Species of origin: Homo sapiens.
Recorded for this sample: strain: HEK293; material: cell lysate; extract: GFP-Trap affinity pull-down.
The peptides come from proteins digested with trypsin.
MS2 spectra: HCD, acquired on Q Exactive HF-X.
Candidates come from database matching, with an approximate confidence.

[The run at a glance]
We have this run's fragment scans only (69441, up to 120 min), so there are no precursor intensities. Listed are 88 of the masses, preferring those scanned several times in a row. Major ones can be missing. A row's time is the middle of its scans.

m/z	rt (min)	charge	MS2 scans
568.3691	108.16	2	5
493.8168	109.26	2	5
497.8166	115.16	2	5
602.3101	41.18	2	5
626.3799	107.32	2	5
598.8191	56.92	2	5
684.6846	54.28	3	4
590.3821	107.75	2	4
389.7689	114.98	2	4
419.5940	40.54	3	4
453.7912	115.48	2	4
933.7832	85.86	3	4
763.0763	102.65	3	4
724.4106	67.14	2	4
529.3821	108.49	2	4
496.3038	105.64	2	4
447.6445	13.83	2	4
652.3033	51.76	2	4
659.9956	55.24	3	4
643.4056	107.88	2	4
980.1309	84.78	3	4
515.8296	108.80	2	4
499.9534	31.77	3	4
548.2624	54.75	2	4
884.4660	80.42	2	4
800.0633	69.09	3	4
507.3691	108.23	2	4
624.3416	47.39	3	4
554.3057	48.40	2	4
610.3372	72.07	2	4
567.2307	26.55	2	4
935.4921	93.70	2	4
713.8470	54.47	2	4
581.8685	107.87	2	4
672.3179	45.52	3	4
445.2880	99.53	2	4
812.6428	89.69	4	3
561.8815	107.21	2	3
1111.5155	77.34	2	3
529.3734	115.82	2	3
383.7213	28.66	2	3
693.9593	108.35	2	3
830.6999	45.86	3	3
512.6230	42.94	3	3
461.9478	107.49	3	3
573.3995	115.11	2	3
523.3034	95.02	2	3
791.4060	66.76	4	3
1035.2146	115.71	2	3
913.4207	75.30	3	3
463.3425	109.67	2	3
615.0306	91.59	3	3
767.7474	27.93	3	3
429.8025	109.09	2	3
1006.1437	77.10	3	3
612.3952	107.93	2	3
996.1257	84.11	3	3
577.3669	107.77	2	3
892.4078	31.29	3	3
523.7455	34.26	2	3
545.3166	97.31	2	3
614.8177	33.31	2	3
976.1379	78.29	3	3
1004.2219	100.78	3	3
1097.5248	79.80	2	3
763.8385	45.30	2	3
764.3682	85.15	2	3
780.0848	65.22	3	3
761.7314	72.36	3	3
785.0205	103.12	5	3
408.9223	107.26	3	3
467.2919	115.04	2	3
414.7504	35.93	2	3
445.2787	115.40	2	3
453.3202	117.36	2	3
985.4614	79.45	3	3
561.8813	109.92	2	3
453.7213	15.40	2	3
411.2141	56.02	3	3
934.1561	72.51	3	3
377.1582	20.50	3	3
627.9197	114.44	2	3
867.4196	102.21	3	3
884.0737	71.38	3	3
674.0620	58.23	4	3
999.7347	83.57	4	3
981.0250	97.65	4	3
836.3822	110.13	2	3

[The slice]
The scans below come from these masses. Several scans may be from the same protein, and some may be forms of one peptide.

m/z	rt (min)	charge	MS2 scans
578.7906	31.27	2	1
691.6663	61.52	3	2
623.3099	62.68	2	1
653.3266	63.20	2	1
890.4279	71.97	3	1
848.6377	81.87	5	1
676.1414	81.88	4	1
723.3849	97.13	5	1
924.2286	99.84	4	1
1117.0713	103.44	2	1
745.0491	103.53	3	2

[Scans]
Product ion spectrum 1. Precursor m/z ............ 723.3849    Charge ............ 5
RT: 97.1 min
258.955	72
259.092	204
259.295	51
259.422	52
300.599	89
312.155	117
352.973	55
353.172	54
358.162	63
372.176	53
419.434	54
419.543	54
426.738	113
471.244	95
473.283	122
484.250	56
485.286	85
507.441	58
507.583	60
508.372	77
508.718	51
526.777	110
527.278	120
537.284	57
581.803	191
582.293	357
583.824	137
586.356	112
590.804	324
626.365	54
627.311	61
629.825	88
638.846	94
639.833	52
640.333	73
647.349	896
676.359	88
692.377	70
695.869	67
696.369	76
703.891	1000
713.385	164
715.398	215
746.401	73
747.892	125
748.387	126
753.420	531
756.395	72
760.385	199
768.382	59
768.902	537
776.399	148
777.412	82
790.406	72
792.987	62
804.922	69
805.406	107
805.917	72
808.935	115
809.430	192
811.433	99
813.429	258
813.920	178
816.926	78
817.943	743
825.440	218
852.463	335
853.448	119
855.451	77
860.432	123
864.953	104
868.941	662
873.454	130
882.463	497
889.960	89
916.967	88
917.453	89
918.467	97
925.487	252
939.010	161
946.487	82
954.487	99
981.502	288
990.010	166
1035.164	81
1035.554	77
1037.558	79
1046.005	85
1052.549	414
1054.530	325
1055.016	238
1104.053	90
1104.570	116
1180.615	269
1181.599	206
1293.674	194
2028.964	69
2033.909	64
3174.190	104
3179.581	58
Best candidate: AEPDVKKLEDQLQGGQLEEVILQAEHELNLAR [99%]
Source protein: NADH dehydrogenase [ubiquinone] 1 alpha subcomplex subunit 5 (NDUFA5, Q16718)
What each peak is: internal-EE at 259.092; b6-17(2+) at 312.155; internal-LED at 358.162; internal-LEE at 372.176; y7(2+) at 426.738; internal-LEEV at 471.244; y4 at 473.283; y9(2+) at 526.777; y9(2+)+i at 527.278; y10-18(2+) at 581.803; y10-17(2+) at 582.293; y5 at 586.356; y10(2+) at 590.804; b11(2+) at 627.311; y11-17(2+) at 638.846; b6 at 640.333; y11(2+) at 647.349; y12(2+) at 703.891; y6 at 715.398; b13(2+) at 747.892; b13(2+)+i at 748.387; y13(2+) at 753.420; b14(2+) at 776.399; b15(2+) at 804.922; y14-18(2+) at 808.935; y14-17(2+) at 809.430; y14(2+) at 817.943; y7 at 852.463; b16-17(2+) at 860.432; b16(2+) at 868.941; y15-18(2+) at 873.454; y15(2+) at 882.463; b17-17(2+) at 916.967; b17(2+) at 925.487; y16(2+) at 939.010; y8 at 981.502; b18(2+) at 990.010; b19-17(2+) at 1046.005; y9 at 1052.549; b19(2+) at 1054.530; b20(2+) at 1104.053; y10 at 1180.615; y11 at 1293.674

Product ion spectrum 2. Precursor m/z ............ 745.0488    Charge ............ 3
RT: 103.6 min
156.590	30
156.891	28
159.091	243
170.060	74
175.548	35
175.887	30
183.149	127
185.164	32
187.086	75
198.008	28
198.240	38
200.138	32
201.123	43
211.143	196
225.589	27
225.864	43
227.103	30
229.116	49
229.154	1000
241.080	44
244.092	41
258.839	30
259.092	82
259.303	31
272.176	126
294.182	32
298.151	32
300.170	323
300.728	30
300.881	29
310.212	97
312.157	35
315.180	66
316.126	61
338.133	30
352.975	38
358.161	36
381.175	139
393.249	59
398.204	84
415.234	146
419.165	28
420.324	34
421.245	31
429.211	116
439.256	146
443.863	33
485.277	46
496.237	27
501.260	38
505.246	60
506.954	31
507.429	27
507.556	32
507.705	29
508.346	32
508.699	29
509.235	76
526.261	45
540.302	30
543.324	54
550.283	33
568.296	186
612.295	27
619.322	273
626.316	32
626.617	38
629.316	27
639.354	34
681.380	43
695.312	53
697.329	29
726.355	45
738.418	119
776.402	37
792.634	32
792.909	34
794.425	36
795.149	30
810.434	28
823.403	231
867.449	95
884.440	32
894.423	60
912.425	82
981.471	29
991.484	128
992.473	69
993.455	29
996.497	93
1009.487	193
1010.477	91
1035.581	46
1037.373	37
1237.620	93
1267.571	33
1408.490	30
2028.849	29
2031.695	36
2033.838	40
Best candidate: LWEPLVEEPPADQWKWPI [98%]
Source protein: NADH dehydrogenase [ubiquinone] 1 alpha subcomplex subunit 5 (NDUFA5, Q16718)
What each peak is: imm(W) at 159.091; y2-18 at 211.143; y2 at 229.154; a2 at 272.176; b2 at 300.170; internal-PLV at 310.212; internal-VEE at 358.161; internal-PPAD at 381.175; y3 at 415.234; b3 at 429.211; internal-EPLV at 439.256; internal-WKW at 501.260; internal-PPADQ at 509.235; b4 at 526.261; y4 at 543.324; internal-PLVEE at 568.296; y10(2+) at 619.322; internal-QWKW at 629.316; b5 at 639.354; internal-PPADQW at 695.312; internal-PADQWK at 726.355; b6 at 738.418; b7 at 867.449; b8 at 996.497; y10 at 1237.620

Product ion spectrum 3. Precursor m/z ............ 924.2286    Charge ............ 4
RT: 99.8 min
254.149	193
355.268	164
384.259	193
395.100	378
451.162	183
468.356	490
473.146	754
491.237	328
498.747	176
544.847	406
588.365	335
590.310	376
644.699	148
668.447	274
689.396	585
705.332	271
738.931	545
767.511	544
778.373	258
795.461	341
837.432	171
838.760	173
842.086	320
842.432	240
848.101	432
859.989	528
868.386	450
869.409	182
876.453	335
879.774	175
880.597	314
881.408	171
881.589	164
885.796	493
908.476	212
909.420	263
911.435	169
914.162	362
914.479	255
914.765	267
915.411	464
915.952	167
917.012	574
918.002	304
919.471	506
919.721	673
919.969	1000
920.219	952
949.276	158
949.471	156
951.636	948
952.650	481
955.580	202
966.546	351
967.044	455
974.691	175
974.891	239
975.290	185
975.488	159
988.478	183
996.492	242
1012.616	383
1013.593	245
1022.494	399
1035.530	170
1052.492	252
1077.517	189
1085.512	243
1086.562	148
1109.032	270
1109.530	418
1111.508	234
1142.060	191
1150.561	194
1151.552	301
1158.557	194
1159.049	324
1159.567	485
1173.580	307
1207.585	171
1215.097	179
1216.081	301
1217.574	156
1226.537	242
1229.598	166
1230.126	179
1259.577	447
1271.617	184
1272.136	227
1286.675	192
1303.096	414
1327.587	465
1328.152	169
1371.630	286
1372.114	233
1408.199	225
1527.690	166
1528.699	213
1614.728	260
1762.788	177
Best candidate: RTLALLVLAHSSDVLENVFSSLTDDKYDVAMNR with an M+1 precursor [99%]
Source protein: Golgi phosphoprotein 3-like (GOLPH3L, Q9H4A5)
What each peak is: b7(2+) at 384.259; y4 at 491.237; y8(2+) at 498.747; b10(2+) at 544.847; b11(2+) at 588.365; y5 at 590.310; b18(3+) at 644.699; b6 at 668.447; b13(2+) at 689.396; y6 at 705.332; b14(2+) at 738.931; b7 at 767.511; b15(2+) at 795.461; b16(2+) at 859.989; y7 at 868.386; b8 at 880.597; y15(2+) at 881.408; y24(3+) at 914.765; b17(2+) at 917.012; p-18(4+) at 919.471; p-17(4+) at 919.721; p-17(4+)+i at 919.969; p-17(4+)+2i at 920.219; b9 at 951.636; b18(2+) at 966.546; b18(2+)+i at 967.044; y8 at 996.492; y18(2+) at 1052.492; y19(2+) at 1109.032; y19(2+)+i at 1109.530; y9 at 1111.508; y20(2+) at 1158.557; y20(2+)+i at 1159.049; b32(3+) at 1173.580; y21(2+) at 1216.081; y10 at 1226.537; y22(2+) at 1259.577; y23(2+) at 1303.096; y11 at 1327.587; y24(2+) at 1371.630; y13 at 1527.690; y13+i at 1528.699; y14 at 1614.728

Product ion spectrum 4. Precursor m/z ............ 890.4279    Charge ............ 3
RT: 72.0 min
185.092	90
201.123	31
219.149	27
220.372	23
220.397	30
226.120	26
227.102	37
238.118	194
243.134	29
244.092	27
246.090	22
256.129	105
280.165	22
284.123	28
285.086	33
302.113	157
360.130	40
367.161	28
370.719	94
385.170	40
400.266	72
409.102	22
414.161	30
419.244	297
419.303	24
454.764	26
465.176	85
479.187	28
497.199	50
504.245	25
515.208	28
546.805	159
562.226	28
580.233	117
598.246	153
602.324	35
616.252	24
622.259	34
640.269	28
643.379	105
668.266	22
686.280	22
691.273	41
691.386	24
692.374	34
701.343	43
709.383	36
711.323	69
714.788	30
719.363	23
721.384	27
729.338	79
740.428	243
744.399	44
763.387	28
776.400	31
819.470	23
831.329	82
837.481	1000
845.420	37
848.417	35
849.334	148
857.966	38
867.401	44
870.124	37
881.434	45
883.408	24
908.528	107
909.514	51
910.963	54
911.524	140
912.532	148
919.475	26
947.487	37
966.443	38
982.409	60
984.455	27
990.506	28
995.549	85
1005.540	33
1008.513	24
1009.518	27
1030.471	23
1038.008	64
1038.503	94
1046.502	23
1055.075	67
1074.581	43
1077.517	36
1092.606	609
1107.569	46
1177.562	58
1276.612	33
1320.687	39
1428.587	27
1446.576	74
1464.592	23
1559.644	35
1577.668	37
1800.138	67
Best candidate: not identified

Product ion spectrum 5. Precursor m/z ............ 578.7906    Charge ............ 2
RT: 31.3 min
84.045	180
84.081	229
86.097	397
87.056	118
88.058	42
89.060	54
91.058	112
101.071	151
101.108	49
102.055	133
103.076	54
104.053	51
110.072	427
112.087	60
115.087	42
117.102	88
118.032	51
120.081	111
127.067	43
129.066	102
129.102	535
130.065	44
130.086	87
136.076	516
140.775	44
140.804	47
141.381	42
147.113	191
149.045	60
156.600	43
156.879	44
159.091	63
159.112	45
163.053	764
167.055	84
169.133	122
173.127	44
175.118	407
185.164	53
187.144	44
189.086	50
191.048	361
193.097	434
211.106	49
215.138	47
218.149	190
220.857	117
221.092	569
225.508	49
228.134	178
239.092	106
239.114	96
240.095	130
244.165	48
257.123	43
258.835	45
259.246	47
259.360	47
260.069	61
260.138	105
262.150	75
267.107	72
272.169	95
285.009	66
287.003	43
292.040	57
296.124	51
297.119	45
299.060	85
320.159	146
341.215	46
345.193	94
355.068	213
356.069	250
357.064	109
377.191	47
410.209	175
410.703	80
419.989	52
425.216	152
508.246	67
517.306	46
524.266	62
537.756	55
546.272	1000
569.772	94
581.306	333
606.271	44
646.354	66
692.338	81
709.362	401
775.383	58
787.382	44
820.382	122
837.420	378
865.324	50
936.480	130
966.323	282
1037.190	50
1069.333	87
Best candidate: GYVQQGVYSR [99%]
Source protein: Zinc finger MIZ domain-containing protein 2 (ZMIZ2, Q8NF64)
What each peak is: imm(Q-17) at 84.045; imm(Q) at 101.071; imm(R-17) at 112.087; imm(Y) at 136.076; y1 at 175.118; a2 at 193.097; b2 at 221.092; y2 at 262.150; b3 at 320.159; y7-18(2+) at 410.209; y7-17(2+) at 410.703; y3 at 425.216; y5 at 581.306; y6-17 at 692.338; y6 at 709.362; y7-17 at 820.382; y7 at 837.420; y8 at 936.480

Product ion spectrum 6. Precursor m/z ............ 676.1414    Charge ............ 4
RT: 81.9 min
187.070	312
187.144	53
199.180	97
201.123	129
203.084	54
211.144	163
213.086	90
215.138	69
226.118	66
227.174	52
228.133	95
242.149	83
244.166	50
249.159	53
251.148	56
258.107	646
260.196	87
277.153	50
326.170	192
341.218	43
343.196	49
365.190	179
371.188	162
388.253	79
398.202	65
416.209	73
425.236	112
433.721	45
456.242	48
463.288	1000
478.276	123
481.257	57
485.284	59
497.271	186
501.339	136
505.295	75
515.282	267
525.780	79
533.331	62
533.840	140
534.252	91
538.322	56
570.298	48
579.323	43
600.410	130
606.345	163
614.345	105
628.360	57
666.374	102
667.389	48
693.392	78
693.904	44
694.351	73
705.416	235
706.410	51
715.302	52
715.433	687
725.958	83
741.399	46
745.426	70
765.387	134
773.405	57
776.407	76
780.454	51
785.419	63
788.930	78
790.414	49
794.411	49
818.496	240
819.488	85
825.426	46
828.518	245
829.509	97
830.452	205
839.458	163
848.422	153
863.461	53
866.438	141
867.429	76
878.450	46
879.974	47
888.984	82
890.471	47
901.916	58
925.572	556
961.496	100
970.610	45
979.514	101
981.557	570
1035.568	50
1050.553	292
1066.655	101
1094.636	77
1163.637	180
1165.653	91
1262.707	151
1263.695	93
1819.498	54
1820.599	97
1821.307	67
Best candidate: VQHITDATLAIVKGETVPLDVLQIK [99%]
Source protein: Acylglycerol kinase, mitochondrial (AGK, Q53H12)
What each peak is: internal-IT-28 at 187.144; internal-TV at 201.123; internal-PL at 211.144; internal-IT at 215.138; b2 at 228.133; internal-LQ at 242.149; internal-HI at 251.148; y2 at 260.196; internal-PLD at 326.170; internal-VLQ at 341.218; b3 at 365.190; y3 at 388.253; internal-VPLD at 425.236; b8(2+) at 433.721; internal-DVLQ at 456.242; y8(2+) at 463.288; b4 at 478.276; b9-18(2+) at 481.257; y4 at 501.339; b10(2+) at 525.780; internal-PLDVL at 538.322; b5 at 579.323; y5 at 600.410; b6 at 694.351; y6 at 715.433; b7 at 765.387; b15(2+) at 788.930; y7 at 828.518; b16-18(2+) at 830.452; b16(2+) at 839.458; b8-18 at 848.422; b8 at 866.438; b17(2+) at 888.984; y8 at 925.572; b9-18 at 961.496; b9 at 979.514; b10 at 1050.553; b11 at 1163.637; b12 at 1262.707
Another precursor seems to contribute: DAAIYLVTSLASK, 2+, precursor 676.38. Ions: b2 at 187.070; b3 at 258.107; b4 at 371.188; y5 at 505.295; b5 at 534.252; y6 at 606.345; y7 at 705.416; y8 at 818.496; y9 at 981.557; y10 at 1094.636

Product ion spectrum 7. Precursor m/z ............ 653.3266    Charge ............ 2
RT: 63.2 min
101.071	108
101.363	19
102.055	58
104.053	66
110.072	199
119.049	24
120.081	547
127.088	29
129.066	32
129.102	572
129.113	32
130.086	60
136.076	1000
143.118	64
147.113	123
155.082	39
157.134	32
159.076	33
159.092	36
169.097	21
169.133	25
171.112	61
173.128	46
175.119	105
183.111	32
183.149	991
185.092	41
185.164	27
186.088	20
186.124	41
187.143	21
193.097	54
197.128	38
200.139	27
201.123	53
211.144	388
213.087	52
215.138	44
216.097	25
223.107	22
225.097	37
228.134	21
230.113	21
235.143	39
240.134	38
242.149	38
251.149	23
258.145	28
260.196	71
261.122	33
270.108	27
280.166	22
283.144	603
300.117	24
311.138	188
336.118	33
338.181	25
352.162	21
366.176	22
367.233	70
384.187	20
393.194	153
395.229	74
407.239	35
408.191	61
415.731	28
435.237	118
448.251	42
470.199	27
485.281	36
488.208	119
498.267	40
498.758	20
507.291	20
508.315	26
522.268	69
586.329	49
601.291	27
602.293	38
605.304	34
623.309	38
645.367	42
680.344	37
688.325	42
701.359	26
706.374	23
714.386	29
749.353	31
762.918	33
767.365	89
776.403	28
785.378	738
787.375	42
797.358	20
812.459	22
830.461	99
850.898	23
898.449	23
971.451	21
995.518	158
Best candidate: FYPIPSLHSTGS [99%]
Source protein: STE20-like serine/threonine-protein kinase (SLK, Q9H2G2)
What each peak is: imm(H) at 110.072; imm(F) at 120.081; imm(Y) at 136.076; internal-TG at 159.076; internal-SL-28 at 173.128; internal-SL-18 at 183.111; internal-PI-28 at 183.149; internal-PS at 185.092; internal-SL at 201.123; internal-PI at 211.144; internal-HS at 225.097; internal-LH at 251.149; internal-YP at 261.122; a2 at 283.144; b2 at 311.138; internal-SLH at 338.181; y8-18(2+) at 384.187; y8(2+) at 393.194; internal-PIPS at 395.229; b3 at 408.191; internal-PSLH at 435.237; y5-18 at 470.199; y5 at 488.208; y10(2+) at 498.267; internal-PIPSL at 508.315; internal-PSLHS at 522.268; y6 at 601.291; internal-PSLHST at 623.309; internal-PIPSLH at 645.367; y7 at 688.325; y8-18 at 767.365; y8 at 785.378; y9 at 898.449; y10 at 995.518

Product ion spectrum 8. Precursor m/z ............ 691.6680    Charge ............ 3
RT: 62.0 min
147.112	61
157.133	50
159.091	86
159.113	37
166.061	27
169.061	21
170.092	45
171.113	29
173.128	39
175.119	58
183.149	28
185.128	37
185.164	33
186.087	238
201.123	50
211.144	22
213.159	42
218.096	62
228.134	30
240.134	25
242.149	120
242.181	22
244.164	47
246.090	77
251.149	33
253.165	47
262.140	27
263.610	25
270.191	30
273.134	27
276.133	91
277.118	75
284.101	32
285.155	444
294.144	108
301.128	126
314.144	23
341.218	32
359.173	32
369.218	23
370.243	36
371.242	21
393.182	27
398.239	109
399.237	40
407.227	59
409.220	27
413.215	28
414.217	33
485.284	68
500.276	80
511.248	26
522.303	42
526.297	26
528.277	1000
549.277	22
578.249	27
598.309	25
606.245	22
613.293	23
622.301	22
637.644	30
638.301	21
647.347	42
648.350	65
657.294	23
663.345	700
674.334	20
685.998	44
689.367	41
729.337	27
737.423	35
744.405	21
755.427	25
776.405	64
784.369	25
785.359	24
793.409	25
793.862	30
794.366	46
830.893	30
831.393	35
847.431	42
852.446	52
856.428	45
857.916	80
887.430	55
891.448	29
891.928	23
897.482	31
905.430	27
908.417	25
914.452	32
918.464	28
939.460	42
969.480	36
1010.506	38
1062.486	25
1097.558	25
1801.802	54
Best candidate: NMIKEVDEDFDSKLSFR [90%]
Source protein: EF-hand domain-containing protein D2 (EFHD2, Q96C19)
What each peak is: y1 at 175.119; a2 at 218.096; b2 at 246.090; b3 at 359.173; y6(2+) at 369.218; y3 at 409.220; y8(2+) at 500.276; y4 at 522.303; y9-17(2+) at 549.277; b5-18 at 598.309; y10-18(2+) at 613.293; y10(2+) at 622.301; p-17(3+) at 685.998; y12(2+) at 729.337; y6 at 737.423; y13-17(2+) at 785.359; y13(2+) at 793.862; y13(2+)+i at 794.366; y7 at 852.446; y14(2+) at 857.916; y15(2+) at 914.452

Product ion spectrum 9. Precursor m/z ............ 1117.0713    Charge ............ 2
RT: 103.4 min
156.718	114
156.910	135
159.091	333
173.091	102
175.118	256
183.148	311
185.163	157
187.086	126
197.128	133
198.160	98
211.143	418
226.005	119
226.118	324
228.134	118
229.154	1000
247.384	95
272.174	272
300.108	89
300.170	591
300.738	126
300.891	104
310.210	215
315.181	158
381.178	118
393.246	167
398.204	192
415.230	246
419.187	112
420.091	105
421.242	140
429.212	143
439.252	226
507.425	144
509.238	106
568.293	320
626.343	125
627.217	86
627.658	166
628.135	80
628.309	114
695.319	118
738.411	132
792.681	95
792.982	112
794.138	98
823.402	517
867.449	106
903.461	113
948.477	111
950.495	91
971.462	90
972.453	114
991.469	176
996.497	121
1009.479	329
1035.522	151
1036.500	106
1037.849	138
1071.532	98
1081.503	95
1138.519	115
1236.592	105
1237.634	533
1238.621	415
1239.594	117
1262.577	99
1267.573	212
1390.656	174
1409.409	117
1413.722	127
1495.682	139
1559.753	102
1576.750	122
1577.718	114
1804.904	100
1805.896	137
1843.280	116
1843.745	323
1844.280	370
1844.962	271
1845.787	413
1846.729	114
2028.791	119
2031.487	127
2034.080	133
The same neutral mass as scan 2, in a different charge state and at about the same time. The peaks in common include that scan's b2, b3, b6, b7, b8, y2, y3 and y10.
Best candidate: LWEPLVEEPPADQWKWPI [90%]
Source protein: NADH dehydrogenase [ubiquinone] 1 alpha subcomplex subunit 5 (NDUFA5, Q16718)
What each peak is: imm(W) at 159.091; y2-18 at 211.143; y2 at 229.154; a2 at 272.174; b2 at 300.170; internal-PLV at 310.210; y3 at 415.230; b3 at 429.212; internal-EPLV at 439.252; internal-PLVEE at 568.293; b6 at 738.411; b7 at 867.449; b8 at 996.497; y10 at 1237.634; y12 at 1495.682; y13-18 at 1576.750; y15 at 1804.904; y15+i at 1805.896

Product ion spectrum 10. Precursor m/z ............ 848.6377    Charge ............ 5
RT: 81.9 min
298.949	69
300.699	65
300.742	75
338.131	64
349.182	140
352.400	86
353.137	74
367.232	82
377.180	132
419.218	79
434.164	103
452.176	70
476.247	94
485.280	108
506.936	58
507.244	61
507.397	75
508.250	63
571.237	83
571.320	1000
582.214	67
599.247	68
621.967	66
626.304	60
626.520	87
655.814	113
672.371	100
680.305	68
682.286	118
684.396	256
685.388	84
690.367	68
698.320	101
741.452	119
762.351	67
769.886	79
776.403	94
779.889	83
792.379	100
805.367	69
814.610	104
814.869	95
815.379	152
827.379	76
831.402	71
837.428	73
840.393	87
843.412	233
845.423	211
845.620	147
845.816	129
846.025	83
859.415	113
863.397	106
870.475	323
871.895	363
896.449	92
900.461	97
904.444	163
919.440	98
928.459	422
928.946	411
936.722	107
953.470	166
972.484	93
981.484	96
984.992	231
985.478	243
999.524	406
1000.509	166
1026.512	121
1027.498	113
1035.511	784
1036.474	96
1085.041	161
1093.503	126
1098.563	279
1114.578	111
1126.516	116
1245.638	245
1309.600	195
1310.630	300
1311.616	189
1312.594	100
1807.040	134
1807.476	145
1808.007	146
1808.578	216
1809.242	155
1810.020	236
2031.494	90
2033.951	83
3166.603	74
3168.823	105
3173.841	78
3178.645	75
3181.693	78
Best candidate: unidentified

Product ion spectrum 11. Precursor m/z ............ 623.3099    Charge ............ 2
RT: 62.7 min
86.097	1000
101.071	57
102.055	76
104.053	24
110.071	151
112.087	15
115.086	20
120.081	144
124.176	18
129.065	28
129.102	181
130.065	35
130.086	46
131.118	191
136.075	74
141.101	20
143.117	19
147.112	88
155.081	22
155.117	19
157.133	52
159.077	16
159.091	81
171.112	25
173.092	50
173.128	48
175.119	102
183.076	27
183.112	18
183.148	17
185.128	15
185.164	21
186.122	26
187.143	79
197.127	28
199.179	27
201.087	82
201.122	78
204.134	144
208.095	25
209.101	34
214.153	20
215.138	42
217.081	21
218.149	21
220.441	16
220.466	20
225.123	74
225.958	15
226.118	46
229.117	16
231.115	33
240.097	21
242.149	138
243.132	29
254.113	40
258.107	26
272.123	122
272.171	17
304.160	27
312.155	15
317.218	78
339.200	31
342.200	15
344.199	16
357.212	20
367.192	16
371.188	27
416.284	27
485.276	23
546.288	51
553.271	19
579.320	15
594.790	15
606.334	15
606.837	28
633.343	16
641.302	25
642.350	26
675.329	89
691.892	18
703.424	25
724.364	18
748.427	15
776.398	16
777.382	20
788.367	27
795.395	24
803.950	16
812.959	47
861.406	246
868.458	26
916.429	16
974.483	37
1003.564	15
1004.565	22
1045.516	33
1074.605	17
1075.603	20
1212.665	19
Best candidate: EAAIWELEER [99%]
Source protein: STE20-like serine/threonine-protein kinase (SLK, Q9H2G2)
What each peak is: imm(L/I) at 86.097; a1 at 102.055; imm(R-17) at 112.087; internal-AI-28 at 157.133; imm(W) at 159.091; a2 at 173.092; y1 at 175.119; b2-18 at 183.076; internal-AI at 185.128; b2 at 201.087; internal-EL-28 at 215.138; internal-EL-18 at 225.123; internal-EL at 243.132; b3-18 at 254.113; b3 at 272.123; y2 at 304.160; b4-18 at 367.192; y4 at 546.288; b5-18 at 553.271; y5 at 675.329; b7-18 at 795.395; y6 at 861.406; y7 at 974.483

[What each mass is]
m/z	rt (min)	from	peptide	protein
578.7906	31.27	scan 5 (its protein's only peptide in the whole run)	GYVQQGVYSR	ZMIZ2 (rests on one peptide)
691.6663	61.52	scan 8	NMIKEVDEDFDSKLSFR	EFHD2
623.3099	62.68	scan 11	EAAIWELEER	SLK
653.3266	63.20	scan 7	FYPIPSLHSTGS	SLK
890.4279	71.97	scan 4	not assigned	-
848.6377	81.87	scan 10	not assigned	-
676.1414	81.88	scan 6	VQHITDATLAIVKGETVPLDVLQIK	AGK
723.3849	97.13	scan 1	AEPDVKKLEDQLQGGQLEEVILQAEHELNLAR	NDUFA5
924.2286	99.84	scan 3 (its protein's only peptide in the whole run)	RTLALLVLAHSSDVLENVFSSLTDDKYDVAMNR with an M+1 precursor	GOLPH3L (rests on one peptide)
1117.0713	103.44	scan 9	LWEPLVEEPPADQWKWPI	NDUFA5
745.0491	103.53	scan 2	LWEPLVEEPPADQWKWPI	NDUFA5

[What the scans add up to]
- Scans 1, 2 and 9: 2 peptides of NADH dehydrogenase [ubiquinone] 1 alpha subcomplex subunit 5 (NDUFA5, Q16718). These scans cover residues 61-92 and 99-116 of its 116 residues.
- Scans 7 and 11: 2 peptides of STE20-like serine/threonine-protein kinase (SLK, Q9H2G2). These scans cover residues 1005-1014 and 1224-1235 of its 1235 residues.